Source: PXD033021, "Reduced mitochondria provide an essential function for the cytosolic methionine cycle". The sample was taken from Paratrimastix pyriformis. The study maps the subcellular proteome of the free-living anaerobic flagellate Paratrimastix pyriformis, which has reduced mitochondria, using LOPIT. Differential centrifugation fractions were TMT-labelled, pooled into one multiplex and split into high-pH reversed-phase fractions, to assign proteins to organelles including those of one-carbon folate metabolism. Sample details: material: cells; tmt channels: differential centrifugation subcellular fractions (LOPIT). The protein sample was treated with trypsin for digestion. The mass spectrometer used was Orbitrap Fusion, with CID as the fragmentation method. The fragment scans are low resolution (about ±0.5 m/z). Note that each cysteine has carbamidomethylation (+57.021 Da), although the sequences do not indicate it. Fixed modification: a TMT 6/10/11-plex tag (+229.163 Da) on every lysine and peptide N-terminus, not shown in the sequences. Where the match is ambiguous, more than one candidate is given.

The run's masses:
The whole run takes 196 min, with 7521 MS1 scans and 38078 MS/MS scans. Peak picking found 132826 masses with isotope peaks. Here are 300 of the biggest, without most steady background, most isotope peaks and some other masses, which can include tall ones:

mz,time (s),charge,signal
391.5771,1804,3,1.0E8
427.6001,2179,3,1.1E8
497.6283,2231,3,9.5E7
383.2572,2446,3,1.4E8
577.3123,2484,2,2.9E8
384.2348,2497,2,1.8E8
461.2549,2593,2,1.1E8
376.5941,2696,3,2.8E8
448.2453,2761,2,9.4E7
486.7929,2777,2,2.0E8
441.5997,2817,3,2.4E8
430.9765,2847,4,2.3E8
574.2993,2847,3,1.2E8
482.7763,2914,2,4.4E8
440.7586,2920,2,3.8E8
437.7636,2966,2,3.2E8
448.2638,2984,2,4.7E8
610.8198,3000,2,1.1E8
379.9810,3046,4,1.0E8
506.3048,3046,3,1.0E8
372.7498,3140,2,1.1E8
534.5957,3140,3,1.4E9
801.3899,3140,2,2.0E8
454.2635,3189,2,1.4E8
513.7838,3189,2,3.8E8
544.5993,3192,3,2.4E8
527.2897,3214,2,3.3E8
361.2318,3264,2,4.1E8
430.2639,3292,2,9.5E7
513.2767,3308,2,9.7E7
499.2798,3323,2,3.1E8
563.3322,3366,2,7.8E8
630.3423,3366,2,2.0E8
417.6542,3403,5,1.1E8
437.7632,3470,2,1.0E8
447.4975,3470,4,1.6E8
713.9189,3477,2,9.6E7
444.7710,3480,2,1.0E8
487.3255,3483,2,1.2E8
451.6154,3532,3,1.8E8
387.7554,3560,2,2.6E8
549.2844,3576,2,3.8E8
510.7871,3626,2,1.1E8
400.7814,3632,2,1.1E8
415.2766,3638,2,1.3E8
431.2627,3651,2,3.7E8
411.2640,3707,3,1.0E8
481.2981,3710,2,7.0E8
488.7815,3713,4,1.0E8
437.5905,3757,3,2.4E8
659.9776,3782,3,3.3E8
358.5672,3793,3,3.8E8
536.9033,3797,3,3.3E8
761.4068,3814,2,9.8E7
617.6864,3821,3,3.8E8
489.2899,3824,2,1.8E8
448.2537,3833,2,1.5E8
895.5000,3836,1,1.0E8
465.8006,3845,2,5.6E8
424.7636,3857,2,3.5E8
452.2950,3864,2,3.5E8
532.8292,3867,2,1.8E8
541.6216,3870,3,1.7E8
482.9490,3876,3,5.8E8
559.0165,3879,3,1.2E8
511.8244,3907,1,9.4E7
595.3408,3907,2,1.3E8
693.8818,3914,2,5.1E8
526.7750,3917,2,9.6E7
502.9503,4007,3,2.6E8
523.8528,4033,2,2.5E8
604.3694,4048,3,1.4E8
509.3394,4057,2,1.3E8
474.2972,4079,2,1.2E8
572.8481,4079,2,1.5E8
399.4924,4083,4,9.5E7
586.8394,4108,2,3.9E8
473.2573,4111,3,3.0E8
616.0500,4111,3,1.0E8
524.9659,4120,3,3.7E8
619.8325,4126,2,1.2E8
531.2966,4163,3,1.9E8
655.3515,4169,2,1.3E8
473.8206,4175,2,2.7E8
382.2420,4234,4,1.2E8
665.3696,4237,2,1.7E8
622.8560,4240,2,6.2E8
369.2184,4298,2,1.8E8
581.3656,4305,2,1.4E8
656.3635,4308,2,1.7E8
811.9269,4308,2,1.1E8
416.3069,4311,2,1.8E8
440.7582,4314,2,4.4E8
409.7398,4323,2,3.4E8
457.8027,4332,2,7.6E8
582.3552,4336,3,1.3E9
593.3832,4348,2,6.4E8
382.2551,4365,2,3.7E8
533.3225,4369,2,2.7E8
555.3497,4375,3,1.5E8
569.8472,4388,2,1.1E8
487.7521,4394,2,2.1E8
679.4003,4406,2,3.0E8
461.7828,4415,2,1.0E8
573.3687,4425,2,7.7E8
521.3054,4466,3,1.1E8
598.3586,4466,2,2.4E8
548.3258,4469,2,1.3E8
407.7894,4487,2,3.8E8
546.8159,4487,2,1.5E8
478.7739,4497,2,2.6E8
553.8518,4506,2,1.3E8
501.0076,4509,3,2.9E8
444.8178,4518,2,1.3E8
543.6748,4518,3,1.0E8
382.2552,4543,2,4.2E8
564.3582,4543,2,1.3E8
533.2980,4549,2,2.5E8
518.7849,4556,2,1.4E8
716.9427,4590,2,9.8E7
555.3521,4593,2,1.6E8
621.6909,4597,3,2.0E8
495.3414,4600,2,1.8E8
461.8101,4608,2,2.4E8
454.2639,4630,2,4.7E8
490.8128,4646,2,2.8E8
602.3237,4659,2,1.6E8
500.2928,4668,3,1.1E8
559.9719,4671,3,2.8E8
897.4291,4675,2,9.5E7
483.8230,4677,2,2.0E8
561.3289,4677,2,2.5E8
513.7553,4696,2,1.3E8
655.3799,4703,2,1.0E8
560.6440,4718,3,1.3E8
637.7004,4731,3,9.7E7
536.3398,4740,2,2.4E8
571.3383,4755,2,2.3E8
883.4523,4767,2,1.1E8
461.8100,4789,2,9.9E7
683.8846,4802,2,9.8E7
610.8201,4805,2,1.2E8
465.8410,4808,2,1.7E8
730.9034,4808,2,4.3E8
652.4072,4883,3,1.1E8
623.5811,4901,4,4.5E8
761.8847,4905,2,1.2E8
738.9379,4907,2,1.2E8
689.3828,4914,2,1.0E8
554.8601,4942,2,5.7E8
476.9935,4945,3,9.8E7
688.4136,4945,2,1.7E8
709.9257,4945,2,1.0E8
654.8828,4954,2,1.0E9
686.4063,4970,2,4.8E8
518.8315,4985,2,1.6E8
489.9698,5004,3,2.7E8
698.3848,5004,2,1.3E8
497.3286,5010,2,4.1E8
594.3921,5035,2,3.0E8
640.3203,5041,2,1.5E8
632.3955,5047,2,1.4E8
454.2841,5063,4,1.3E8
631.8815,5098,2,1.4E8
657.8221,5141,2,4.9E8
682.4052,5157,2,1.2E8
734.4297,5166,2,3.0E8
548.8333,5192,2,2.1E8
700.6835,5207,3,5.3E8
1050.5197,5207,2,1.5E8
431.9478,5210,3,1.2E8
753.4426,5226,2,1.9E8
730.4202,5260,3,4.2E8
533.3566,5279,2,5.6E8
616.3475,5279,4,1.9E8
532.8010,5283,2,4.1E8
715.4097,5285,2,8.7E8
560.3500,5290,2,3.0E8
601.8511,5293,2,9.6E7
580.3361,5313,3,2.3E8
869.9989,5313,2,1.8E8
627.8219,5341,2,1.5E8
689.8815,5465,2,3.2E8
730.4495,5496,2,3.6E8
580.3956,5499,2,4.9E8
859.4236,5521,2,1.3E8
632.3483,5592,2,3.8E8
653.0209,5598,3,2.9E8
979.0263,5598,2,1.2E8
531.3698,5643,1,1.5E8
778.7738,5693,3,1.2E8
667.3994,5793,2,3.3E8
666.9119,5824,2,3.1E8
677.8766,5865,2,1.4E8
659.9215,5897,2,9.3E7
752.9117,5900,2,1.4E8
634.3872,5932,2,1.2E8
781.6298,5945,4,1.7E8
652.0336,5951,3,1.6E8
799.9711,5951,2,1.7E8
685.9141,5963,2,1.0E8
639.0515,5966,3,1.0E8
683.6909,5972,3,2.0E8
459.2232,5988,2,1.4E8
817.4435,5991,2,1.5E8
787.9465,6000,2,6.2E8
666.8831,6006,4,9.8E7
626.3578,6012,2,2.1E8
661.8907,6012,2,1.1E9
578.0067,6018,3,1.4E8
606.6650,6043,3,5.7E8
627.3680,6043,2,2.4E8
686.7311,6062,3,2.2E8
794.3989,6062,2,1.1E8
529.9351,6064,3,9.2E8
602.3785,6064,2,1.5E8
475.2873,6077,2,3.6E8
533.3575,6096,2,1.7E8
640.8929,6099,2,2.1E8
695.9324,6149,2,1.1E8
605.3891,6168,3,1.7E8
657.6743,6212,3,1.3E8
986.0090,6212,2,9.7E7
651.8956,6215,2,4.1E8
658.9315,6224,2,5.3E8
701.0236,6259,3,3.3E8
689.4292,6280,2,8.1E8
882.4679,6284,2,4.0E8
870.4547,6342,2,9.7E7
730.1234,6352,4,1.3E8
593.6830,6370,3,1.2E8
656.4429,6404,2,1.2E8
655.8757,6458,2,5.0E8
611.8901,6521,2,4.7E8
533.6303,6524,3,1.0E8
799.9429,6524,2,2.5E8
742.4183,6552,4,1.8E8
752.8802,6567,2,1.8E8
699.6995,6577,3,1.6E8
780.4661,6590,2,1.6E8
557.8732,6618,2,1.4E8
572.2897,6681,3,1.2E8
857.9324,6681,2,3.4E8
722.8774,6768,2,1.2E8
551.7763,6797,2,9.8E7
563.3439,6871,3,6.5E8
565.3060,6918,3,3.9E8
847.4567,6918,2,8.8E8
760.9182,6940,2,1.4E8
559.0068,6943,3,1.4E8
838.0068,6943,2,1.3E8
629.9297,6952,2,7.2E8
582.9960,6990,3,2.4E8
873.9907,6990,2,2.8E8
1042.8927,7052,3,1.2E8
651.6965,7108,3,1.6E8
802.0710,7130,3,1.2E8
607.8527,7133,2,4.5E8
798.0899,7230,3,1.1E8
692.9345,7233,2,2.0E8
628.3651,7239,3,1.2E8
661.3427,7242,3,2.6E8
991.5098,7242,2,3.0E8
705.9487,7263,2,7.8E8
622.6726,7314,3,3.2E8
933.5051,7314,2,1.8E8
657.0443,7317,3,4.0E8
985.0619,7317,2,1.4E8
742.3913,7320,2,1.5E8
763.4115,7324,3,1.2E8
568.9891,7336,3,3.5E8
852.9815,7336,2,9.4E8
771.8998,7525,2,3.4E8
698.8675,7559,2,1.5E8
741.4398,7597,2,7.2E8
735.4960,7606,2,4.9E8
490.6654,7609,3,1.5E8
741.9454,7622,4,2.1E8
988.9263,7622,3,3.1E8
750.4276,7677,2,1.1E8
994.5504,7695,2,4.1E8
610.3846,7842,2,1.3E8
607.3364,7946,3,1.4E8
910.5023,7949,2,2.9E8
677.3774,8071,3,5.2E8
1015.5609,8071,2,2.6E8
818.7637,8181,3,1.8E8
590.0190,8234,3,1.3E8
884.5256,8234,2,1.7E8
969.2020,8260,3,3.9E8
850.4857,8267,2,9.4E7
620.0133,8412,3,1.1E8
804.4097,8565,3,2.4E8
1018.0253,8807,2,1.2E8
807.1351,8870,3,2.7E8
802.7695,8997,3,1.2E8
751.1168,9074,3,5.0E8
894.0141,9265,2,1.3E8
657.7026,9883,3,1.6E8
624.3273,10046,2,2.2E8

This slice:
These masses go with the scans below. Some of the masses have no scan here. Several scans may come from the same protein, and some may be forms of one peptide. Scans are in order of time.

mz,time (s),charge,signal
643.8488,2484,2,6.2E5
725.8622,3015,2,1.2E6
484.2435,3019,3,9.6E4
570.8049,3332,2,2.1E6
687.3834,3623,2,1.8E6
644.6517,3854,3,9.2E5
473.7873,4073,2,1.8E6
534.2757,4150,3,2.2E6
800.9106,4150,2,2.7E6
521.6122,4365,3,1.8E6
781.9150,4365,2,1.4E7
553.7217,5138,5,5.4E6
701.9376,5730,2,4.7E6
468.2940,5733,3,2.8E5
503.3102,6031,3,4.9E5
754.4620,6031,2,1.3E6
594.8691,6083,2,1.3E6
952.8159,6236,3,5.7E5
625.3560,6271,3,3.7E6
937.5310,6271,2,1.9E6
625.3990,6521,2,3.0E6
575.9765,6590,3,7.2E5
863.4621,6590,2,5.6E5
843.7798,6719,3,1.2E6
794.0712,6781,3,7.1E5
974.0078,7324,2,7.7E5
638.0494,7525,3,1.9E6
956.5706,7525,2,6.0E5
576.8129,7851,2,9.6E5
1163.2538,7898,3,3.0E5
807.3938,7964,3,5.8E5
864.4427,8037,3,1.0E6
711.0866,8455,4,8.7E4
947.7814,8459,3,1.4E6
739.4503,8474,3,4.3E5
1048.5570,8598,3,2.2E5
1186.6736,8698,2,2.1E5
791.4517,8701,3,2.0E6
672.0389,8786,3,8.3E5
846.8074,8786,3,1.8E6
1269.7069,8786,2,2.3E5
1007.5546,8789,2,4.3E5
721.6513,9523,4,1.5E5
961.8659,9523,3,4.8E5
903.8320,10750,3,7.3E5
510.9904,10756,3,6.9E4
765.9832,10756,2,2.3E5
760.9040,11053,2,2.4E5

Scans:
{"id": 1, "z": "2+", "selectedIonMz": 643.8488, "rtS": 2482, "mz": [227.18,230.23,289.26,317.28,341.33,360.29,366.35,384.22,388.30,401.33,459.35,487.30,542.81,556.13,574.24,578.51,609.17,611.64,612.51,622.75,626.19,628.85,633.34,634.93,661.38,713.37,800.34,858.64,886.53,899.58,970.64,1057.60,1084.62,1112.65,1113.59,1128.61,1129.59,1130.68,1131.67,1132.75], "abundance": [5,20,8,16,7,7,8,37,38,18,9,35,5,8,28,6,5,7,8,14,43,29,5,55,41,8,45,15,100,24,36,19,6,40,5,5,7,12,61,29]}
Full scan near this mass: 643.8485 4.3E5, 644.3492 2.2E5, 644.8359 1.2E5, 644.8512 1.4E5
Peak assignments: 289.26 a1; 317.28 b1; 360.29 a2; 384.22 y3-NH3; 388.30 b2; 401.33 y3; 459.35 a3; 487.30 b3; 574.24 b4; 626.19 y5; 633.34 a5; 634.93 precursor-H2O(2+); 661.38 b5; 713.37 y6; 800.34 y7; 886.53 b7; 899.58 y8; 970.64 y9; 1084.62 a9; 1112.65 b9; 1113.59 b9 isotope
Call: SAVSSPQPER
Estimated probability: 99%
Next best: none

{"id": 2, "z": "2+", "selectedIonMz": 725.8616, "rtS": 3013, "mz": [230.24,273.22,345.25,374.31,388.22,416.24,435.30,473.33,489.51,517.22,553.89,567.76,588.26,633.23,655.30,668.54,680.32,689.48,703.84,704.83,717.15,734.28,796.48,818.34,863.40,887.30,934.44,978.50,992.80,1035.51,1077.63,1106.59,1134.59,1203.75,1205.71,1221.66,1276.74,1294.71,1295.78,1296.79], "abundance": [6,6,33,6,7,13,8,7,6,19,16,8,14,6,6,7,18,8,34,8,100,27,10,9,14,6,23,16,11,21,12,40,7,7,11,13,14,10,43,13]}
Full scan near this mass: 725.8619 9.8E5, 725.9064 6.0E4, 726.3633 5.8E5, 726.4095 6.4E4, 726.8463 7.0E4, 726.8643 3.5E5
Peak assignments: 345.25 b1; 374.31 y4; 388.22 a2; 416.24 b2; 473.33 y5; 489.51 a3; 517.22 b3; 553.89 y11(2+); 588.26 b4; 633.23 y6; 689.48 a5; 717.15 precursor-H2O(2+); 734.28 y7; 818.34 b6; 863.40 y8; 934.44 y9; 978.50 b7; 1035.51 y10; 1077.63 b8; 1106.59 y11; 1134.59 b9; 1205.71 b10; 1276.74 b11
Call: DATAETCVGAAR
Estimated probability: 99%
Next best: none

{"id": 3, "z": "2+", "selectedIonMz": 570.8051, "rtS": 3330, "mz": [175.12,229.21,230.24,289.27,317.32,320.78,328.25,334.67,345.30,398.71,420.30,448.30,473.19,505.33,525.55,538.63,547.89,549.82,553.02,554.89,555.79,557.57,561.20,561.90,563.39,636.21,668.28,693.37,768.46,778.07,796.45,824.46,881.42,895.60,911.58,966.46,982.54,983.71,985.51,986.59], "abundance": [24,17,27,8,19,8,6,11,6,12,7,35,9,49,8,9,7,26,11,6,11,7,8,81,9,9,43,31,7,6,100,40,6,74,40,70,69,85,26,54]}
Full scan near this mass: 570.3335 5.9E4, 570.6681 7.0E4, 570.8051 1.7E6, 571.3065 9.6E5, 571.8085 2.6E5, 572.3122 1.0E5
Peak assignments: 175.12 y1; 229.21 y2-NH3; 289.27 a1; 317.32 b1; 328.25 y3-NH3; 345.30 y3; 420.30 a2; 448.30 b2; 473.19 y4; 505.33 b3; 561.90 precursor-H2O(2+); 636.21 y5; 668.28 b4; 693.37 y6; 768.46 a5; 796.45 b5; 824.46 y7; 895.60 b6; 966.46 b7
Call: SMGYQVAR
Estimated probability: 99%
Next best: none

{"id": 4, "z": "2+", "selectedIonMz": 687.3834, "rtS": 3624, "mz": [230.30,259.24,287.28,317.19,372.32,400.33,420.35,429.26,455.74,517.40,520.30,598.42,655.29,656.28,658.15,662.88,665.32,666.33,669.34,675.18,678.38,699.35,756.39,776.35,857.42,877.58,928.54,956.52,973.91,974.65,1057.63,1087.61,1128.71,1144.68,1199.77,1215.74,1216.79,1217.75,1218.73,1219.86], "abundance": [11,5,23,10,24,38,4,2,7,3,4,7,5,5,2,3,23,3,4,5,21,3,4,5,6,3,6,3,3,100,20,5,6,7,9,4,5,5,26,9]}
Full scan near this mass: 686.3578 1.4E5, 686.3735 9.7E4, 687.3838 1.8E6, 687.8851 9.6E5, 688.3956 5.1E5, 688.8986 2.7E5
Peak assignments: 259.24 a1; 287.28 b1; 317.19 y3; 372.32 a2; 400.33 b2; 429.26 y4-NH3; 517.40 y5; 598.42 b4; 678.38 precursor-H2O(2+); 699.35 b5; 756.39 b6; 776.35 y8; 857.42 b7; 877.58 y9; 928.54 b8; 956.52 y10-H2O; 974.65 y10; 1057.63 b9; 1087.61 y11; 1128.71 b10; 1199.77 b11
Call: GLPTTGTAEAAR
Estimated probability: 99%
Next best: none

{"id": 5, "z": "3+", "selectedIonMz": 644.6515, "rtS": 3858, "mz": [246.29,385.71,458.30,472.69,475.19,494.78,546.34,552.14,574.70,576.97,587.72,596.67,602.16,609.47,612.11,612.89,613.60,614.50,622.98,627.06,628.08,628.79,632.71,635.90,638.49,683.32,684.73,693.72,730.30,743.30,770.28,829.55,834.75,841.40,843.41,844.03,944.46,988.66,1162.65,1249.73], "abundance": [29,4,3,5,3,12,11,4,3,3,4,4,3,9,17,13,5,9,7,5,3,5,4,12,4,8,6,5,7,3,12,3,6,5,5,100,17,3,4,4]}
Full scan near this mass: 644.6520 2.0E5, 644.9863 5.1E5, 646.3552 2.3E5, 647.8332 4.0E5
Peak assignments: 246.29 y2; 385.71 y7(2+); 458.30 b2; 475.19 y4; 494.78 y9(2+); 546.34 y5 or b8(2+); 552.14 y10(2+); 683.32 y6; 730.30 b5; 770.28 y7; 829.55 b6; 841.40 y8; 844.03 b14(2+); 944.46 b7; 1162.65 b9; 1249.73 b10
Call: VEGSQVDFASHANDAR
Estimated probability: 99%
Next best: none

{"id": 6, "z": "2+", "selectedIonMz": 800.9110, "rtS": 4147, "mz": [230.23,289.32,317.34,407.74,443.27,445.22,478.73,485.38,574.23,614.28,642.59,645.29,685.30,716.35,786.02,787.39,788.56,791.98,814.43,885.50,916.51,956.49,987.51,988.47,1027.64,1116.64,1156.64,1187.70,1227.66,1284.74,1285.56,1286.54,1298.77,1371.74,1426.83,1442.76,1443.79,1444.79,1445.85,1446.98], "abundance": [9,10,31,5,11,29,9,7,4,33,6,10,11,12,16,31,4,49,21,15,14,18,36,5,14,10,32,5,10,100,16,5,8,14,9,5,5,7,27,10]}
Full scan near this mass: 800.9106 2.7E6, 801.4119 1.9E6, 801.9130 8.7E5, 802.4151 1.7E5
Peak assignments: 289.32 a1; 317.34 b1; 445.22 y4; 485.38 b3; 574.23 y5; 614.28 b4; 645.29 y6; 685.30 b5; 716.35 y7; 787.39 y8; 788.56 y8 isotope; 791.98 precursor-H2O(2+); 814.43 b6; 885.50 b7; 916.51 y9; 956.49 b8; 987.51 y10; 988.47 y10 isotope; 1027.64 b9; 1116.64 y11; 1156.64 b10; 1187.70 y12; 1227.66 b11; 1284.74 y13; 1285.56 y13 isotope; 1298.77 b12; 1426.83 b13
Call: SPAEAEAAAEAAQR
Estimated probability: 99%
Next best: none

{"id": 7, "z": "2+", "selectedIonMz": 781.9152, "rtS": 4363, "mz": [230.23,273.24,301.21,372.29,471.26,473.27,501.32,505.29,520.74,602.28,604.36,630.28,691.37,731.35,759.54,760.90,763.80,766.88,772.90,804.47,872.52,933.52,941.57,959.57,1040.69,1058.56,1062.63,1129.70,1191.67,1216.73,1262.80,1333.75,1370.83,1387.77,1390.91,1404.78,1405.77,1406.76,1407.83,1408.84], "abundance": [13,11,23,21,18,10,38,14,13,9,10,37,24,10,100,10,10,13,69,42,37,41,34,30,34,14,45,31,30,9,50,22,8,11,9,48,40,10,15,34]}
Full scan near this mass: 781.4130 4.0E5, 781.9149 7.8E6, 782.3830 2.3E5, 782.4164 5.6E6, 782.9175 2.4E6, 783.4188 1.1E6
Peak assignments: 273.24 a1; 301.21 b1; 372.29 b2; 473.27 a3; 501.32 b3; 505.29 y5; 602.28 a4; 604.36 y6; 630.28 b4; 691.37 y7; 731.35 a5; 759.54 b5; 772.90 precursor-H2O(2+); 804.47 y8; 872.52 b6; 933.52 y9; 941.57 b7-H2O; 959.57 b7; 1058.56 b8; 1062.63 y10; 1129.70 b9; 1191.67 y11; 1216.73 b10; 1262.80 y12; 1370.83 b12-H2O
Call: AAEEELSVASTAR
Estimated probability: 99%
Next best: none

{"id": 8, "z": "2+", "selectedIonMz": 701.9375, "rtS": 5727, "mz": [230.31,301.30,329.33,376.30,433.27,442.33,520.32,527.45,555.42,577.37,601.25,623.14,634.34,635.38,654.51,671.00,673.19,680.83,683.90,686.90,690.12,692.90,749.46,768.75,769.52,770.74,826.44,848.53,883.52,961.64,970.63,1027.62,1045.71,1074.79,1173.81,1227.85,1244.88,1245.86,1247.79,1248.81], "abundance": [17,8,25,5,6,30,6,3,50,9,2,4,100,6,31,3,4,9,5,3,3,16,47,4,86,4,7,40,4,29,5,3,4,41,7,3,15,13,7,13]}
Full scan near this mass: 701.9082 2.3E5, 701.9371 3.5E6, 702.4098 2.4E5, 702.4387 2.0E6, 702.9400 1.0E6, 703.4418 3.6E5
Peak assignments: 301.30 a1; 329.33 b1; 376.30 y1; 433.27 y2; 442.33 b2; 520.32 y3; 527.45 a3; 555.42 b3; 577.37 y4; 634.34 y5; 635.38 y5 isotope; 654.51 b4; 692.90 precursor-H2O(2+); 749.46 y6; 769.52 b5; 826.44 b6; 848.53 y7; 883.52 b7; 961.64 y8; 970.63 b8; 1027.62 b9; 1074.79 y9
Call: VLLVDGGSGK
Estimated probability: 99%
Next best: none

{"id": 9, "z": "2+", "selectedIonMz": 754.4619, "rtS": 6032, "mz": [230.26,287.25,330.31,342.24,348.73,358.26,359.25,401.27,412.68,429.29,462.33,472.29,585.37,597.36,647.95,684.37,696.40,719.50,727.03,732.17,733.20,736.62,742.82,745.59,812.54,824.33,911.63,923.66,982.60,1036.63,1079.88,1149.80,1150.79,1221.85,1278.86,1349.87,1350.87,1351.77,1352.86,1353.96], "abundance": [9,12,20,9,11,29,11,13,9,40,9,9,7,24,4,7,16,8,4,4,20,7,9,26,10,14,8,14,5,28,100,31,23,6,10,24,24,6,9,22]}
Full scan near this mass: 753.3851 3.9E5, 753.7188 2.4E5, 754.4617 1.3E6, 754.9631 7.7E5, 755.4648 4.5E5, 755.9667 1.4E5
Peak assignments: 287.25 b1; 330.31 a2; 342.24 y3-NH3; 358.26 b2; 359.25 y3; 401.27 a3; 429.29 b3; 472.29 y4; 585.37 y5; 597.36 b5; 684.37 y6; 696.40 b6; 745.59 precursor-H2O(2+); 812.54 y7; 911.63 y8; 923.66 b8; 982.60 y9; 1036.63 b9; 1079.88 y10; 1149.80 b10; 1221.85 y12
Call: GAAPAVQVILPSR
Estimated probability: 99%
Next best: none

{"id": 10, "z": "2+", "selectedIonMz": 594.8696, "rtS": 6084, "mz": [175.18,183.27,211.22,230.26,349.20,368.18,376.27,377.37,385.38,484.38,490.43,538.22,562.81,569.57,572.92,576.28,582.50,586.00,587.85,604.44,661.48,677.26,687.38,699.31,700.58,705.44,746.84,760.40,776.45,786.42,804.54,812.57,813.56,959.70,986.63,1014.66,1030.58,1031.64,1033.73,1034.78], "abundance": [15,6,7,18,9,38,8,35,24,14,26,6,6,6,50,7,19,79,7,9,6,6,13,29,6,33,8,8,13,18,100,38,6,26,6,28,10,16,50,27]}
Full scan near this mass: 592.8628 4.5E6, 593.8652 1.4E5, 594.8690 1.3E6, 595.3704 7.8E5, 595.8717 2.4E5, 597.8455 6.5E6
Peak assignments: 175.18 y1; 349.20 a1; 377.37 b1; 385.38 y3; 484.38 y4; 490.43 b2; 576.28 a3; 586.00 precursor-H2O(2+); 604.44 b3; 687.38 b4-H2O; 705.44 b4; 804.54 b5; 812.57 y7; 813.56 y7 isotope; 986.63 a7; 1014.66 b7
Call: FINTVPLR
Estimated probability: 99%
Next best: none

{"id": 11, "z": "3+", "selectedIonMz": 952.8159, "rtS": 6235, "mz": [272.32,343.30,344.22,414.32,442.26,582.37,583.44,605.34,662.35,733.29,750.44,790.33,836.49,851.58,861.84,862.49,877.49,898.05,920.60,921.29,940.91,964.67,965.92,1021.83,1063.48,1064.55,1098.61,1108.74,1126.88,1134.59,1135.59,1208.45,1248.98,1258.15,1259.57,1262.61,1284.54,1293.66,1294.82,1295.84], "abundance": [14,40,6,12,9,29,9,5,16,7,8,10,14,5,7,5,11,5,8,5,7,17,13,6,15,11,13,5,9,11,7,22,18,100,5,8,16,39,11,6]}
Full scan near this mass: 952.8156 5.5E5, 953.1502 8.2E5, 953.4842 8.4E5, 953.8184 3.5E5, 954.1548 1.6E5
Peak assignments: 272.32 y2; 343.30 y3; 414.32 b2; 442.26 y4; 582.37 b4; 583.44 b4 isotope; 605.34 y5; 662.35 y6; 750.44 b6; 790.33 y8; 851.58 b7; 861.84 b18(2+); 877.49 y9; 964.67 b8; 1021.83 b9; 1063.48 y11; 1064.55 y11 isotope; 1108.74 b10; 1126.88 b25(2+); 1134.59 y12; 1135.59 y12 isotope; 1208.45 b26(2+); 1262.61 y14
Call: ALPAPATLGSGEGGGEGAAGESGAGYVAPR
Estimated probability: 99%
Next best: none

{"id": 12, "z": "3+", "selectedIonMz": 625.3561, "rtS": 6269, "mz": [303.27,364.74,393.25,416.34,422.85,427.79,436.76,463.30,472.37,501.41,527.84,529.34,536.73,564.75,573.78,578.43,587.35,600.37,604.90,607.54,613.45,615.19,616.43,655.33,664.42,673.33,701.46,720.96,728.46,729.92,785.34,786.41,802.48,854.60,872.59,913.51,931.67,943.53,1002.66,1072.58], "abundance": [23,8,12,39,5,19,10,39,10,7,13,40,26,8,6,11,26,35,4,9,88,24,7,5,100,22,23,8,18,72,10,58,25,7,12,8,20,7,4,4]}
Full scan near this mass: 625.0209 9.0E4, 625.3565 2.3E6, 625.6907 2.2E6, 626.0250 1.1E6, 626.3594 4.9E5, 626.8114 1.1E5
Peak assignments: 303.27 y2 or a1; 364.74 b6(2+); 416.34 y3; 427.79 b8-H2O(2+); 436.76 b8(2+); 463.30 b9-H2O(2+); 472.37 b9(2+); 501.41 b3; 527.84 b10-H2O(2+); 529.34 y4; 573.78 y11(2+); 578.43 b11-H2O(2+); 587.35 b11(2+) or a5; 600.37 y5; 615.19 b5; 664.42 b13-H2O(2+); 673.33 b13(2+); 701.46 y6; 720.96 b14-H2O(2+); 728.46 b6; 729.92 b14(2+); 785.34 b7; 786.41 b15(2+); 802.48 y7; 854.60 b8-H2O; 872.59 b8; 913.51 y8-H2O; 931.67 y8; 943.53 b9; 1002.66 y9; 1072.58 b10
Call: TVAGGLGSAETTALLQR
Estimated probability: 99%
Next best: none

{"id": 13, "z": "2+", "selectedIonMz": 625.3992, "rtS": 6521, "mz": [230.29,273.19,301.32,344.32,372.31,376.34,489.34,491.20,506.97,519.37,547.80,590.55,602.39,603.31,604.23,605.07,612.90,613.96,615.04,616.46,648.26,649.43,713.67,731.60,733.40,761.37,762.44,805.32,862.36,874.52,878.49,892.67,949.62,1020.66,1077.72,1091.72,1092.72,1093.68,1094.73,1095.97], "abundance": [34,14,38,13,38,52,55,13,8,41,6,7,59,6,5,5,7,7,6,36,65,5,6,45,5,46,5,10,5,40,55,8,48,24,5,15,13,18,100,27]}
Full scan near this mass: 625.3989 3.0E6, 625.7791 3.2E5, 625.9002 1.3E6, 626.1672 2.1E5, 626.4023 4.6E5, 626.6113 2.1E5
Peak assignments: 273.19 a1; 301.32 b1; 344.32 a2; 372.31 b2; 376.34 y1; 489.34 y2; 491.20 a3; 519.37 b3; 602.39 y3; 603.31 y3 isotope; 616.46 precursor-H2O(2+); 648.26 b4; 649.43 b4 isotope; 713.67 y4-H2O; 731.60 y4; 733.40 a5; 761.37 b5; 762.44 b5 isotope; 874.52 b6; 878.49 y5; 949.62 y6
Call: AAFEILK
Estimated probability: 99%
Next best: none

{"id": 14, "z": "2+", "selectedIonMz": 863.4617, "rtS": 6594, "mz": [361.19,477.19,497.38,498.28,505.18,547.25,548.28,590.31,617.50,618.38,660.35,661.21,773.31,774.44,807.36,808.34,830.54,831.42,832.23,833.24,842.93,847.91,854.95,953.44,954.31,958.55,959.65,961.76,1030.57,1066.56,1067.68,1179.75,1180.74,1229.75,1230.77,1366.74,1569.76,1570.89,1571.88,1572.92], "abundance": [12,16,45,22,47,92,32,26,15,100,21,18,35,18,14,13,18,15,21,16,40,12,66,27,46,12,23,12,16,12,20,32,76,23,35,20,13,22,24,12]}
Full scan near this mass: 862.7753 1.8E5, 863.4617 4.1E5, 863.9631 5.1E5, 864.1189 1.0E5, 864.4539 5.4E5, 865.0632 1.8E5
Peak assignments: 361.19 b1; 477.19 y10(2+); 497.38 y5; 547.25 b3; 548.28 b3 isotope; 590.31 y12(2+); 660.35 b4; 773.31 b5; 774.44 b5 isotope; 830.54 b6; 854.95 precursor-H2O(2+); 953.44 y10; 958.55 b7; 1066.56 y11; 1179.75 y12; 1229.75 b10; 1366.74 b12-NH3
Call: MADLLGQAAEGPAPR
Estimated probability: 99%
Next best: none

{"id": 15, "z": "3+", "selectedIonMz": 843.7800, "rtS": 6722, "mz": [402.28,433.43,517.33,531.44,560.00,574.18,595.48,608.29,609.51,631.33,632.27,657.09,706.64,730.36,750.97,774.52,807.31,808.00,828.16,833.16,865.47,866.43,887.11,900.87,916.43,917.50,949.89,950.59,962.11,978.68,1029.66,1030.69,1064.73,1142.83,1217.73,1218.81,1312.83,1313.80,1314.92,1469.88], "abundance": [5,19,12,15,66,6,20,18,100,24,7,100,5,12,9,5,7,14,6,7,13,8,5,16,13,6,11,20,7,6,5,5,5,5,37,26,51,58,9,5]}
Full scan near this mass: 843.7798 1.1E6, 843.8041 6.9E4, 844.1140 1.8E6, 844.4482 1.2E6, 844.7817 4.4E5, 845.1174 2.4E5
Peak assignments: 402.28 y4; 433.43 b5(2+); 517.33 y5; 531.44 b7(2+); 560.00 b8(2+); 574.18 y6; 608.29 b3 or y12(2+); 609.51 b9(2+); 631.33 y7; 632.27 y7 isotope; 657.09 y13(2+); 706.64 y14(2+); 730.36 y8; 750.97 b12(2+); 807.31 b13(2+); 833.16 y17(2+); 865.47 b5; 866.43 b5 isotope; 900.87 b14(2+); 916.43 y9; 917.50 y9 isotope; 949.89 b15(2+); 978.68 b16(2+); 1029.66 y10; 1064.73 b18(2+); 1142.83 b20(2+); 1217.73 b9; 1218.81 b9 isotope; 1312.83 y13
Call: HLQPCPVGVPGELWVGGDGVAR
Estimated probability: 99%
Next best: none

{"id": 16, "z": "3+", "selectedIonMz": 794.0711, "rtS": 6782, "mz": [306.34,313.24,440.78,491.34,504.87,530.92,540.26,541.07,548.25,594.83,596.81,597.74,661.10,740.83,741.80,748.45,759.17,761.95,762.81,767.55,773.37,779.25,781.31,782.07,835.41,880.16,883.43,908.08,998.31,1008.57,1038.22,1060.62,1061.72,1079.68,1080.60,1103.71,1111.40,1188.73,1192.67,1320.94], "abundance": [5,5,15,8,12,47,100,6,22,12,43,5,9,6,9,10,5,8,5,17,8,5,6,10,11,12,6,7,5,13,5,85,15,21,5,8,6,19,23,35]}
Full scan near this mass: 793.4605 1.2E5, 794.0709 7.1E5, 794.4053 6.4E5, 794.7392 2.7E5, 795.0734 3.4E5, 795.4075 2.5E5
Peak assignments: 306.34 y2; 440.78 b5(2+); 491.34 y4; 504.87 b6(2+); 530.92 y10(2+); 540.26 b7(2+); 548.25 y5; 594.83 y11(2+); 596.81 b8(2+); 661.10 b9(2+); 748.45 y7; 767.55 b4; 773.37 b11(2+); 835.41 y8; 908.08 b14-H2O(2+); 1008.57 b6; 1038.22 b17(2+); 1060.62 y10; 1061.72 y10 isotope; 1079.68 b7; 1080.60 b7 isotope; 1103.71 b18(2+); 1188.73 y11; 1192.67 b8; 1320.94 b9
Call: YMQDIQAIQPQSSLGGQMR
Estimated probability: 99%
Next best: none

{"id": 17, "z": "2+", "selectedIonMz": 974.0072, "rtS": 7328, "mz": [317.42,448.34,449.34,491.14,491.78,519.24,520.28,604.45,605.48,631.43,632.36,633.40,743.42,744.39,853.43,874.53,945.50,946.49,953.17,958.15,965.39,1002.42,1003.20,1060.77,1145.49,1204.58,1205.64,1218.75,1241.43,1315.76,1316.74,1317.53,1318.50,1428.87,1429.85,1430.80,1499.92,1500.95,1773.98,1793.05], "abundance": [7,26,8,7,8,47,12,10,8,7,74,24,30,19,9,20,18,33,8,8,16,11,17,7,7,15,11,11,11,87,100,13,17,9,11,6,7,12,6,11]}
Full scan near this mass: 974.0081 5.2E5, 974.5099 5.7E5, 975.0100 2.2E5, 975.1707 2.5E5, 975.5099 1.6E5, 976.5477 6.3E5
Peak assignments: 317.42 b1; 448.34 b2; 449.34 b2 isotope; 491.14 a3; 519.24 b3; 520.28 b3 isotope; 604.45 a4; 632.36 b4; 633.40 b4 isotope; 743.42 y7; 744.39 y7 isotope; 945.50 y9; 1002.42 b8; 1060.77 y10; 1204.58 b10; 1205.64 b10 isotope; 1218.75 y12; 1315.76 y13; 1428.87 y14; 1499.92 y15
Call: SMALPSADSDLLAAAER
Estimated probability: 99%
Next best: none

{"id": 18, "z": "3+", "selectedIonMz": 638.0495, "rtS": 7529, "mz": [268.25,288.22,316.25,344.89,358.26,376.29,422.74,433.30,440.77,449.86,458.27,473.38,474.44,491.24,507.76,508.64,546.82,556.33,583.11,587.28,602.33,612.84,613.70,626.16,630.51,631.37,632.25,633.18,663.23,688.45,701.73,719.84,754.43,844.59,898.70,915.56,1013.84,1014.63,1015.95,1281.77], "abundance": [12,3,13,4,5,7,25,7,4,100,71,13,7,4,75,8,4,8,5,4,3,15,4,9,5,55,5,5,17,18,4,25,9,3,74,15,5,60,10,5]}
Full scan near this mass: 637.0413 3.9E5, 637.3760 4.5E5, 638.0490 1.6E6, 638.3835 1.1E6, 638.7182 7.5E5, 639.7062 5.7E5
Peak assignments: 316.25 y4(2+); 344.89 y5(2+); 376.29 y1; 422.74 b6(2+); 433.30 y2; 440.77 y7-H2O(2+); 449.86 y7(2+); 458.27 b7(2+); 507.76 b8(2+); 556.33 b9(2+); 602.33 b4; 612.84 b10(2+); 631.37 y4; 632.25 y4 isotope; 688.45 y5; 844.59 b6; 898.70 y7; 915.56 b7; 1014.63 b8; 1281.77 b11
Call: AMVAIEAVPLGPTGK
Estimated probability: 99%
Next best: none

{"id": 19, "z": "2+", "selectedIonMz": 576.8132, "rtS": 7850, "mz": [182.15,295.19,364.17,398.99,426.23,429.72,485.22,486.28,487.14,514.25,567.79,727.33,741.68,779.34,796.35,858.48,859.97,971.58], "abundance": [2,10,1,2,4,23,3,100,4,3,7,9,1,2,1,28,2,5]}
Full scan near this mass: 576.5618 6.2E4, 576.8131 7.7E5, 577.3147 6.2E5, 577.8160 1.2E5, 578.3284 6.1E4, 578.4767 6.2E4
Peak assignments: 182.15 y1; 295.19 y2; 426.23 y3; 567.79 precursor-H2O(2+); 727.33 b5; 858.48 b6; 971.58 b7
Call: ATDPIMLY
Estimated probability: 85%
Next best: none

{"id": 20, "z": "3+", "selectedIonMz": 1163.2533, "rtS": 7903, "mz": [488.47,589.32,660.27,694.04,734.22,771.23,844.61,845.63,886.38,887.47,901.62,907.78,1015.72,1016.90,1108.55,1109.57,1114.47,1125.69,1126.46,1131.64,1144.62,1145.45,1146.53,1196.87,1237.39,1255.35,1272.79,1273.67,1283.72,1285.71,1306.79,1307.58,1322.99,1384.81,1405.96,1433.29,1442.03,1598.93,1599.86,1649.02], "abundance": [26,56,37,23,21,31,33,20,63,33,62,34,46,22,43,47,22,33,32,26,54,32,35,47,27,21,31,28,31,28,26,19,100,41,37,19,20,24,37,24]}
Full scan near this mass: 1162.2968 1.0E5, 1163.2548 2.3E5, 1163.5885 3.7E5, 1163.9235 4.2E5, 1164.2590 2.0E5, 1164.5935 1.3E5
Peak assignments: 488.47 y4; 589.32 y5; 660.27 y6; 844.61 y8; 845.63 y8 isotope; 886.38 b6; 887.47 b6 isotope; 901.62 y9; 1015.72 y10; 1016.90 y10 isotope; 1108.55 b19(2+); 1125.69 b9; 1144.62 y11; 1145.45 y11 isotope; 1146.53 y21(2+); 1196.87 b10; 1237.39 b21(2+); 1272.79 y12; 1273.67 y12 isotope; 1283.72 b11; 1322.99 b23(2+); 1384.81 b12; 1405.96 b25-H2O(2+); 1598.93 b14
Call: EALDLDPAAASTTIESCQLQENGPSATTVIR
Estimated probability: 99%
Next best: none

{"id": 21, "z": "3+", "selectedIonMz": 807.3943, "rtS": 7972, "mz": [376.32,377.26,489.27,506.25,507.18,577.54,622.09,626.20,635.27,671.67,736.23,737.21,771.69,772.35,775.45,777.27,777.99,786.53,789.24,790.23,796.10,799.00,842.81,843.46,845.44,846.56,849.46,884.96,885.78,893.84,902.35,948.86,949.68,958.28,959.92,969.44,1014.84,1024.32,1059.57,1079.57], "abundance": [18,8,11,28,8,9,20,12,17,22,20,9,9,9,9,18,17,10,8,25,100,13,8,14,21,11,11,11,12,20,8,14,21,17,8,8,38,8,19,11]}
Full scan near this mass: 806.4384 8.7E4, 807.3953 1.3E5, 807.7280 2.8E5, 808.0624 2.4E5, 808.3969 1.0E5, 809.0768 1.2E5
Peak assignments: 506.25 y4; 507.18 y4 isotope; 622.09 b9(2+); 635.27 y5; 671.67 b10(2+); 736.23 y6; 737.21 y6 isotope; 786.53 b12(2+); 842.81 b13(2+); 845.44 b5; 846.56 b5 isotope; 849.46 y7; 958.28 b15(2+); 1079.57 y9
Call: ELEMLGPQDVTELTEGCNR
Estimated probability: 90%
Next best: none

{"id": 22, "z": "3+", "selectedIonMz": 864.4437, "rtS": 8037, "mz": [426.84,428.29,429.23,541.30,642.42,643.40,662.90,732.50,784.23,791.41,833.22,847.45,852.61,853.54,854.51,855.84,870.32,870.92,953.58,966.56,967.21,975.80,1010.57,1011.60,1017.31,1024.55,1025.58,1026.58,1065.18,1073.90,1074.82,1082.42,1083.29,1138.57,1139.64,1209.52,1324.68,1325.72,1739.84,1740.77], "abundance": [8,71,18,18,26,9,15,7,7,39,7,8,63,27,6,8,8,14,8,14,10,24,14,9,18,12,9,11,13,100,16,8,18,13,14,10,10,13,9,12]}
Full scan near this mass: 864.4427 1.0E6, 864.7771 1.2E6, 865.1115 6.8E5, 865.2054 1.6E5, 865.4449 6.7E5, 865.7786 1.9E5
Peak assignments: 426.84 y8(2+); 428.29 y4; 429.23 y4 isotope; 541.30 y5; 642.42 y6; 643.40 y6 isotope; 662.90 b10(2+); 732.50 b5; 784.23 y15(2+); 791.41 b12(2+); 852.61 y8; 853.54 y8 isotope; 870.32 b14(2+); 953.58 y9; 966.56 b16-H2O(2+); 975.80 b16(2+); 1010.57 y10 or y18(2+); 1017.31 b17-H2O(2+); 1024.55 b7; 1025.58 b7 isotope; 1073.90 b18-H2O(2+); 1082.42 b18(2+); 1138.57 b9; 1139.64 y11; 1209.52 b21(2+); 1324.68 b10; 1739.84 b14
Call: AASLCEYGGWQEGTPITLPGVR
Estimated probability: 99%
Next best: none

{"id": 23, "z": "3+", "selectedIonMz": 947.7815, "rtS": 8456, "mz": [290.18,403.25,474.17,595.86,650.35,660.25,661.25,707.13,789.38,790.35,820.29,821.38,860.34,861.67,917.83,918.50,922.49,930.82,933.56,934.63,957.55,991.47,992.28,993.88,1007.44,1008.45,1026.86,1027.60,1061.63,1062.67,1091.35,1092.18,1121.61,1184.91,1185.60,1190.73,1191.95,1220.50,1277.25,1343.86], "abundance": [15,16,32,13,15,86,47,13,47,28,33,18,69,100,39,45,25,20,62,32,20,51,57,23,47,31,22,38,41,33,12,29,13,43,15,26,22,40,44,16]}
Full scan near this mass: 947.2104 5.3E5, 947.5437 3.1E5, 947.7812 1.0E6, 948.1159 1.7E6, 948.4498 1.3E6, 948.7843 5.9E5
Peak assignments: 290.18 y2; 403.25 y3; 474.17 y4; 595.86 b9(2+); 650.35 b4; 660.25 y6; 661.25 y6 isotope; 707.13 b5; 789.38 y7; 790.35 y7 isotope; 820.29 b6; 821.38 b6 isotope; 860.34 y8; 861.67 b14(2+); 917.83 b15(2+); 933.56 b7; 934.63 b7 isotope; 991.47 b16(2+); 1007.44 y9; 1008.45 y9 isotope; 1026.86 b17(2+); 1061.63 b8; 1062.67 b8 isotope; 1091.35 b18(2+); 1184.91 b20(2+); 1190.73 b9; 1220.50 b21(2+)
Call: YAGEGLLQEGDEDDLFAEGEALDR
Estimated probability: 99%
Next best: none

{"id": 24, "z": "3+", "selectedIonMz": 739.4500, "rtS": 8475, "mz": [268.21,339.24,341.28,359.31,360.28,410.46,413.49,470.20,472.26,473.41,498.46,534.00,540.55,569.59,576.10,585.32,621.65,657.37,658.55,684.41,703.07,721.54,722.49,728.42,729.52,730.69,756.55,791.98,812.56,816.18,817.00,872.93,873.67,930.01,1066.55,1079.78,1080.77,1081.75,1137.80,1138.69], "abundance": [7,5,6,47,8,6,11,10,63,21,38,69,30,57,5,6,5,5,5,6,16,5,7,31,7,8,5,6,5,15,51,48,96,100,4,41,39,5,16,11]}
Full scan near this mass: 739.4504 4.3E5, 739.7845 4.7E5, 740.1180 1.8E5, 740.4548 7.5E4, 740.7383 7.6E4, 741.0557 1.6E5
Against scan 9, this peptide measures about 708.42 Da heavier. The peaks in common include scan 9's y3, y4, y5, y6, y7 and y10. Moved by the same mass: scan 9's b3 to 1137.80 (b11 here).
Peak assignments: 341.28 y3-H2O; 359.31 y3; 360.28 y3 isotope; 413.49 b7(2+); 470.20 b8(2+); 472.26 y4; 498.46 b9(2+); 534.00 b10(2+); 540.55 y10(2+); 569.59 b11(2+); 576.10 y11(2+); 585.32 y5; 657.37 b5; 684.41 y6; 703.07 b14(2+); 728.42 b6; 729.52 b6 isotope; 812.56 y7; 816.18 y17(2+); 872.93 y18(2+) or b17(2+); 930.01 b18(2+); 1079.78 y10; 1137.80 b11; 1138.69 b11 isotope
Call: AATLAAPLGAAPAVQVILPSR
Estimated probability: 99%
Next best: none

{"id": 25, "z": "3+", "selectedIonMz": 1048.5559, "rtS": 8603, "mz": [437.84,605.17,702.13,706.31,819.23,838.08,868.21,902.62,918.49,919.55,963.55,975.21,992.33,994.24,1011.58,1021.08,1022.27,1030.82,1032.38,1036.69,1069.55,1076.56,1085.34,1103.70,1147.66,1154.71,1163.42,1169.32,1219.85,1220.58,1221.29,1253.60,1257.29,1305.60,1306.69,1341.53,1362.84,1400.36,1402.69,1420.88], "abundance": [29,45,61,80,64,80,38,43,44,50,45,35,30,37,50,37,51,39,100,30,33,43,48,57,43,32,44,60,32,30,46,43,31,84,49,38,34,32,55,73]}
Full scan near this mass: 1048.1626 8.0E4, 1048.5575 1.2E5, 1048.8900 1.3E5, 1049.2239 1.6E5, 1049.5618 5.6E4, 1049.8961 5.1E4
Peak assignments: 605.17 y3; 706.31 y4; 819.23 y5; 918.49 y6; 963.55 b7; 1076.56 y8 or b8; 1085.34 b20(2+); 1147.66 y9 or b9; 1163.42 b22(2+); 1219.85 b23(2+); 1420.88 b12
Call: TFIADSVIADSAPSASAYATGVITNDK
Estimated probability: 90%
Next best: none

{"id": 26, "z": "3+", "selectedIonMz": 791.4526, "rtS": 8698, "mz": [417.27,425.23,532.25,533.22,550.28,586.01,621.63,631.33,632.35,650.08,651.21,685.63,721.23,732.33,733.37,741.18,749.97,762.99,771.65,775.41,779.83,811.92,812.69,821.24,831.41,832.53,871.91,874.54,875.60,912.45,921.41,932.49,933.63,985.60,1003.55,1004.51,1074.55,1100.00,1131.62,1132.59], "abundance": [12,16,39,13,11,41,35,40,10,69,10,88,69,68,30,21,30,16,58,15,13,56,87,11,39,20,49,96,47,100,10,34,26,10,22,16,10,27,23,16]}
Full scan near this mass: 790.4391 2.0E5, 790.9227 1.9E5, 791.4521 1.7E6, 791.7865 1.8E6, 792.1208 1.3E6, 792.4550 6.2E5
Peak assignments: 417.27 y3; 532.25 y4; 533.22 y4 isotope; 550.28 b9(2+); 621.63 b11(2+); 631.33 y5; 632.35 y5 isotope; 650.08 b12(2+); 685.63 b13(2+); 721.23 b14(2+); 732.33 y6; 733.37 y6 isotope; 749.97 y16(2+); 771.65 b15(2+); 775.41 b5; 811.92 b16-H2O(2+); 821.24 b16(2+); 831.41 y7; 832.53 y7 isotope; 871.91 b17(2+); 874.54 b6; 875.60 b6 isotope; 921.41 b18(2+) or y19-H2O(2+); 932.49 y8; 933.63 y8 isotope; 985.60 y9-H2O; 1003.55 y9; 1004.51 y9 isotope; 1074.55 y10; 1100.00 b21(2+); 1131.62 y11; 1132.59 y11 isotope
Call: LVAYVVPGAAAGAATVTVDELR
Estimated probability: 99%
Next best: none

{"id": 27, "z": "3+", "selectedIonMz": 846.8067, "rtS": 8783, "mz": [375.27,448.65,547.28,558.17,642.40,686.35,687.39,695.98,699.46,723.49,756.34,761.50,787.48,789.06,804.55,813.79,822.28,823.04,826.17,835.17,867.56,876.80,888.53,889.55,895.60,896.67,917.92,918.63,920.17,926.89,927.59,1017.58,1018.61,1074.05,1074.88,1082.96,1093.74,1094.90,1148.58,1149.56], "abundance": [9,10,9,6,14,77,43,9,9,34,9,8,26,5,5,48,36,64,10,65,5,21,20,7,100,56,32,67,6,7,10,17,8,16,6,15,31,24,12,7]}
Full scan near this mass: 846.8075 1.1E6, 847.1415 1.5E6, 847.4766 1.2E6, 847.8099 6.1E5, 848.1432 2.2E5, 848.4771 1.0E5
Peak assignments: 375.27 y3; 642.40 b4; 686.35 y6; 687.39 y6 isotope; 695.98 b12(2+); 699.46 b5; 723.49 y13(2+); 761.50 b13(2+); 787.48 y7; 822.28 y15(2+); 826.17 b14(2+); 876.80 b15(2+); 888.53 y8; 889.55 y8 isotope; 895.60 b7; 896.67 b7 isotope; 1017.58 y9; 1018.61 y9 isotope; 1082.96 b19(2+); 1093.74 b9; 1094.90 b9 isotope; 1148.58 y10; 1149.56 y10 isotope
Call: LISVGPVPTPSLMETTPTIEAR
Estimated probability: 90%
Next best: none

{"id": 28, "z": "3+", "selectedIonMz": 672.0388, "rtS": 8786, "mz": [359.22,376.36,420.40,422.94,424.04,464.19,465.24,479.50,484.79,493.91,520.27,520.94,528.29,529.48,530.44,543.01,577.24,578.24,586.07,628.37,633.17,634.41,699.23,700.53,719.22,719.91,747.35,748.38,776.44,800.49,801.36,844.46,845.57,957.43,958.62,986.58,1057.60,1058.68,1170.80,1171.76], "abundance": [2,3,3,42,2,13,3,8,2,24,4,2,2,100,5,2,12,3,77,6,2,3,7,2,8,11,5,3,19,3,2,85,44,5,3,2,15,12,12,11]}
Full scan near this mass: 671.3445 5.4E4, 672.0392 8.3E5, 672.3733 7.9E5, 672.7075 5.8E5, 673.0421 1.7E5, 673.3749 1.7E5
Peak assignments: 422.94 y7(2+); 464.19 y3; 465.24 y3 isotope; 479.50 y8(2+); 493.91 b7(2+); 520.27 b8-H2O(2+); 529.48 b8(2+); 577.24 y4; 578.24 y4 isotope; 586.07 b9(2+); 628.37 b3; 634.41 b10(2+); 719.91 b12(2+); 747.35 y6; 776.44 b13(2+); 800.49 b5; 801.36 b5 isotope; 844.46 y7; 845.57 y7 isotope; 957.43 y8; 958.62 y8 isotope; 986.58 b7; 1057.60 b8; 1058.68 b8 isotope; 1170.80 b9; 1171.76 b9 isotope
Call: WLVATGEALPAVLCER
Estimated probability: 99%
Next best: none

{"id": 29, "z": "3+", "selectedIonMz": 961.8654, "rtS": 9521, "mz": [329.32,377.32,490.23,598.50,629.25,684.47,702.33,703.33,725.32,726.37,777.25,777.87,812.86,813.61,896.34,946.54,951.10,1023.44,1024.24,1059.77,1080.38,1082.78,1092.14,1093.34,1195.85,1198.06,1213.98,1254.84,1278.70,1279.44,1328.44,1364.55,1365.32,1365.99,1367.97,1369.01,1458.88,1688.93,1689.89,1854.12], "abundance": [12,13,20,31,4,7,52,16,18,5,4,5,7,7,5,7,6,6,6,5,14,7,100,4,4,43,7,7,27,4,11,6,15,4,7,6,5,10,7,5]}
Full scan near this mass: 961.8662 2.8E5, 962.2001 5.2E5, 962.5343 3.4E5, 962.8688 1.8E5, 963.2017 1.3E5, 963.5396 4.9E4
Peak assignments: 329.32 y3; 377.32 b1; 490.23 b2; 598.50 y9(2+); 702.33 b4; 703.33 b4 isotope; 725.32 y7; 726.37 y7 isotope; 777.87 y12(2+); 812.86 y13(2+); 946.54 b6; 1023.44 b14(2+); 1059.77 b7; 1080.38 b15(2+); 1082.78 y18-H2O(2+); 1195.85 y9; 1198.06 y20(2+); 1213.98 b18(2+); 1278.70 b19(2+); 1367.97 y11; 1369.01 y11 isotope; 1688.93 b13; 1689.89 b13 isotope
Call: FLPDPFIAEAWGDKLPAVEPGR
Estimated probability: 99%
Next best: none

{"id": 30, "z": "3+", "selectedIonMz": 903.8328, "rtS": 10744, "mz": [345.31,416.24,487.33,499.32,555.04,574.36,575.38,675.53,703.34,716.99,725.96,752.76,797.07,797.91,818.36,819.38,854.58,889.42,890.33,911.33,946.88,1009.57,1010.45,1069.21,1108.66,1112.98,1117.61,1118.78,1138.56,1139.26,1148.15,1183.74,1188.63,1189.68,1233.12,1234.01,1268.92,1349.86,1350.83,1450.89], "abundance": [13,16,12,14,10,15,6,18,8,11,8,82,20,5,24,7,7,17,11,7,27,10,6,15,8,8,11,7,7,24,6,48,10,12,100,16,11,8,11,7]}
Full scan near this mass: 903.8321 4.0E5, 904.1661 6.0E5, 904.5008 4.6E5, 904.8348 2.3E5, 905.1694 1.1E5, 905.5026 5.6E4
Peak assignments: 345.31 y3; 416.24 y4; 487.33 y5; 499.32 b3; 555.04 b8(2+); 574.36 y6; 575.38 y6 isotope; 675.53 b10(2+); 703.34 y7; 725.96 b11(2+); 752.76 b12-H2O(2+); 797.07 b13(2+); 818.36 y8; 819.38 y8 isotope; 854.58 b14(2+); 889.42 y9; 890.33 y9 isotope; 911.33 b15(2+); 946.88 b16(2+); 1009.57 b7; 1010.45 b7 isotope; 1108.66 b8; 1117.61 y11; 1118.78 y11 isotope; 1138.56 b20-H2O(2+); 1188.63 y12; 1233.12 b22(2+); 1349.86 b10; 1450.89 b11
Call: VGLPWQVVQLTAADLADESAAVAR
Estimated probability: 99%
Next best: none

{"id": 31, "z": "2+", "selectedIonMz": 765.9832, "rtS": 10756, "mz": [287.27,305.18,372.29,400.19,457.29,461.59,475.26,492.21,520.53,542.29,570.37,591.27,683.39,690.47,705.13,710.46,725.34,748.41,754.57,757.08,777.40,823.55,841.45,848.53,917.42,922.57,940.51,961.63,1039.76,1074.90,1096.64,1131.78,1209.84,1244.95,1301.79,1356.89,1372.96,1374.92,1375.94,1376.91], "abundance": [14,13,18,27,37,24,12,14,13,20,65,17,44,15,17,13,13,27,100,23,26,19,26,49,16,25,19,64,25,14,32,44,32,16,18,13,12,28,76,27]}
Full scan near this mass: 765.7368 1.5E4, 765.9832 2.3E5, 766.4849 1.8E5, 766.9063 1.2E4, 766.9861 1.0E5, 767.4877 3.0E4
Peak assignments: 287.27 b1; 305.18 y2-NH3; 372.29 a2; 400.19 b2; 457.29 b3; 475.26 y4-NH3; 492.21 y4; 542.29 a4; 570.37 b4; 591.27 y5; 683.39 b5; 690.47 y6; 754.57 b6; 757.08 precursor-H2O(2+); 777.40 y7; 823.55 b7-H2O; 841.45 b7; 848.53 y8; 922.57 b8-H2O; 940.51 b8; 961.63 y9; 1039.76 b9; 1074.90 y10; 1096.64 b10; 1131.78 y11; 1209.84 b11; 1244.95 y12; 1356.89 b12
Call: GLGLLASVVGLFR
Estimated probability: 99%
Next best: none

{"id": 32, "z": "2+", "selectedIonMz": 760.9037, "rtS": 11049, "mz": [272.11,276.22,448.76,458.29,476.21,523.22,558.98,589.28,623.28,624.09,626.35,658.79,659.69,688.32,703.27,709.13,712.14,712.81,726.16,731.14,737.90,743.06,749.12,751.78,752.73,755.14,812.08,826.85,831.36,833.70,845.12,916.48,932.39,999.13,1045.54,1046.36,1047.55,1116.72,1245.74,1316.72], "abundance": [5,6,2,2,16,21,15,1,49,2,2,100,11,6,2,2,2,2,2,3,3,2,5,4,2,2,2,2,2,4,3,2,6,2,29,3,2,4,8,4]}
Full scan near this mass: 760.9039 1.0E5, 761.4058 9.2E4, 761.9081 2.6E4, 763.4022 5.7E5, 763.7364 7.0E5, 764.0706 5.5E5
Peak assignments: 276.22 y2; 476.21 y4 or b2; 688.32 b4; 751.78 precursor-H2O(2+); 932.39 b6; 1045.54 y9 or b7; 1116.72 b8; 1245.74 b9; 1316.72 b10
Call: FVPDPFIAEAW
Estimated probability: 99%
Next best: none

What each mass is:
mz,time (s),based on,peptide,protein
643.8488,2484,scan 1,SAVSSPQPER,Linear gramicidin synthase subunit C (A0ABQ8UQN4)
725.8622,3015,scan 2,DATAETCVGAAR,Linear gramicidin synthase subunit C (A0ABQ8UQN4)
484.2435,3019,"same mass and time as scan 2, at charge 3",DATAETCVGAAR,Linear gramicidin synthase subunit C (A0ABQ8UQN4)
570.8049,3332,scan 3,SMGYQVAR,alkaline phosphatase (A0ABQ8UGM5)
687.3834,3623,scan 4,GLPTTGTAEAAR,Linear gramicidin synthase subunit C (A0ABQ8UQN4)
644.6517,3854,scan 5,VEGSQVDFASHANDAR,alkaline phosphatase (A0ABQ8UGM5)
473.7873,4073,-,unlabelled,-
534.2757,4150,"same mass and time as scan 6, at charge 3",SPAEAEAAAEAAQR,Linear gramicidin synthase subunit C (A0ABQ8UQN4)
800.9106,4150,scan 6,SPAEAEAAAEAAQR,Linear gramicidin synthase subunit C (A0ABQ8UQN4)
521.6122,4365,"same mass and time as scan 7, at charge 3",AAEEELSVASTAR,G-protein coupled receptors family 2 profile 2 domain-containing protein (A0ABQ8UNV7)
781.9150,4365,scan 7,AAEEELSVASTAR,G-protein coupled receptors family 2 profile 2 domain-containing protein (A0ABQ8UNV7)
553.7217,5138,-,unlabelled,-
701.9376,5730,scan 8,VLLVDGGSGK,alkaline phosphatase (A0ABQ8UGM5)
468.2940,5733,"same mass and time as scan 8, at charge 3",VLLVDGGSGK,alkaline phosphatase (A0ABQ8UGM5)
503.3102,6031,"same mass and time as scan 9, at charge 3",GAAPAVQVILPSR,G-protein coupled receptors family 2 profile 2 domain-containing protein (A0ABQ8UNV7)
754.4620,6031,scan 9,GAAPAVQVILPSR,G-protein coupled receptors family 2 profile 2 domain-containing protein (A0ABQ8UNV7)
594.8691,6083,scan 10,FINTVPLR,Linear gramicidin synthase subunit C (A0ABQ8UQN4)
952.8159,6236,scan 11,ALPAPATLGSGEGGGEGAAGESGAGYVAPR,Linear gramicidin synthase subunit C (A0ABQ8UQN4)
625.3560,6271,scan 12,TVAGGLGSAETTALLQR,Linear gramicidin synthase subunit C (A0ABQ8UQN4)
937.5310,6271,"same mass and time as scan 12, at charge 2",TVAGGLGSAETTALLQR,Linear gramicidin synthase subunit C (A0ABQ8UQN4)
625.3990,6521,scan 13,AAFEILK,Linear gramicidin synthase subunit C (A0ABQ8UQN4)
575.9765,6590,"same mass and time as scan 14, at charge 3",MADLLGQAAEGPAPR,Linear gramicidin synthase subunit C (A0ABQ8UQN4)
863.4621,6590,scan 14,MADLLGQAAEGPAPR,Linear gramicidin synthase subunit C (A0ABQ8UQN4)
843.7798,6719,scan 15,HLQPCPVGVPGELWVGGDGVAR,Linear gramicidin synthase subunit C (A0ABQ8UQN4)
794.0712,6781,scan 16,YMQDIQAIQPQSSLGGQMR,Linear gramicidin synthase subunit C (A0ABQ8UQN4)
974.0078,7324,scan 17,SMALPSADSDLLAAAER,Linear gramicidin synthase subunit C (A0ABQ8UQN4)
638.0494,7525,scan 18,AMVAIEAVPLGPTGK,Linear gramicidin synthase subunit C (A0ABQ8UQN4)
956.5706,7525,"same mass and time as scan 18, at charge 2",AMVAIEAVPLGPTGK,Linear gramicidin synthase subunit C (A0ABQ8UQN4)
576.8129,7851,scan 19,ATDPIMLY,G-protein coupled receptors family 2 profile 2 domain-containing protein (A0ABQ8UNV7)
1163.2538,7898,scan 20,EALDLDPAAASTTIESCQLQENGPSATTVIR,Linear gramicidin synthase subunit C (A0ABQ8UQN4)
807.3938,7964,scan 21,ELEMLGPQDVTELTEGCNR,Linear gramicidin synthase subunit C (A0ABQ8UQN4)
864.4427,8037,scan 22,AASLCEYGGWQEGTPITLPGVR,Linear gramicidin synthase subunit C (A0ABQ8UQN4)
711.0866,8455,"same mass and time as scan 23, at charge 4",YAGEGLLQEGDEDDLFAEGEALDR,Linear gramicidin synthase subunit C (A0ABQ8UQN4)
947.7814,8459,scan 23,YAGEGLLQEGDEDDLFAEGEALDR,Linear gramicidin synthase subunit C (A0ABQ8UQN4)
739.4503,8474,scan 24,AATLAAPLGAAPAVQVILPSR,G-protein coupled receptors family 2 profile 2 domain-containing protein (A0ABQ8UNV7)
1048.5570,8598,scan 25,TFIADSVIADSAPSASAYATGVITNDK,alkaline phosphatase (A0ABQ8UGM5)
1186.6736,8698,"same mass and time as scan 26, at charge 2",LVAYVVPGAAAGAATVTVDELR,Linear gramicidin synthase subunit C (A0ABQ8UQN4)
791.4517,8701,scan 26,LVAYVVPGAAAGAATVTVDELR,Linear gramicidin synthase subunit C (A0ABQ8UQN4)
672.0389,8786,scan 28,WLVATGEALPAVLCER,Linear gramicidin synthase subunit C (A0ABQ8UQN4)
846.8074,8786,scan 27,LISVGPVPTPSLMETTPTIEAR,alkaline phosphatase (A0ABQ8UGM5)
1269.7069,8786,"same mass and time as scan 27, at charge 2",LISVGPVPTPSLMETTPTIEAR,alkaline phosphatase (A0ABQ8UGM5)
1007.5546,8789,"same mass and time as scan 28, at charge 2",WLVATGEALPAVLCER,Linear gramicidin synthase subunit C (A0ABQ8UQN4)
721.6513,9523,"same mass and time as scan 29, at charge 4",FLPDPFIAEAWGDKLPAVEPGR,Linear gramicidin synthase subunit C (A0ABQ8UQN4)
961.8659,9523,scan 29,FLPDPFIAEAWGDKLPAVEPGR,Linear gramicidin synthase subunit C (A0ABQ8UQN4)
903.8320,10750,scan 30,VGLPWQVVQLTAADLADESAAVAR,Linear gramicidin synthase subunit C (A0ABQ8UQN4)
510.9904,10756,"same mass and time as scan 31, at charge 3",GLGLLASVVGLFR,Linear gramicidin synthase subunit C (A0ABQ8UQN4)
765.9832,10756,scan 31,GLGLLASVVGLFR,Linear gramicidin synthase subunit C (A0ABQ8UQN4)
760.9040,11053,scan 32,FVPDPFIAEAW,Linear gramicidin synthase subunit C (A0ABQ8UQN4)

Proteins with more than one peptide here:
- Scans 1, 2, 4, 6, 10, 11, 12, 13, 14, 15, 16, 17, 18, 20, 21, 22, 23, 26, 28, 29, 30, 31 and 32: 23 peptides of Linear gramicidin synthase subunit C (PAPYR_2616, A0ABQ8UQN4). These scans cover residues 221-237, 297-327, 727-739, 1194-1215, 1894-1904, 2266-2279, 2407-2418, 2426-2442, 2800-2823, 3013-3020, 3167-3185, 3544-3559, 3964-3973, 4115-4129, 4522-4536, 5898-5919, 6670-6693, 6939-6960, 7044-7050, 9516-9537, 9642-9653, 9695-9724 and 11795-11813 of its 11905 residues.
- Scans 3, 5, 8, 25 and 27: 5 peptides of alkaline phosphatase (PAPYR_6924, A0ABQ8UGM5). These scans cover residues 89-137, 221-228, 294-309 and 520-529 of its 635 residues.
- Scans 7, 9, 19 and 24: 4 peptides of G-protein coupled receptors family 2 profile 2 domain-containing protein (PAPYR_5800, A0ABQ8UNV7). These scans cover residues 2-9 and 189-222 of its 448 residues.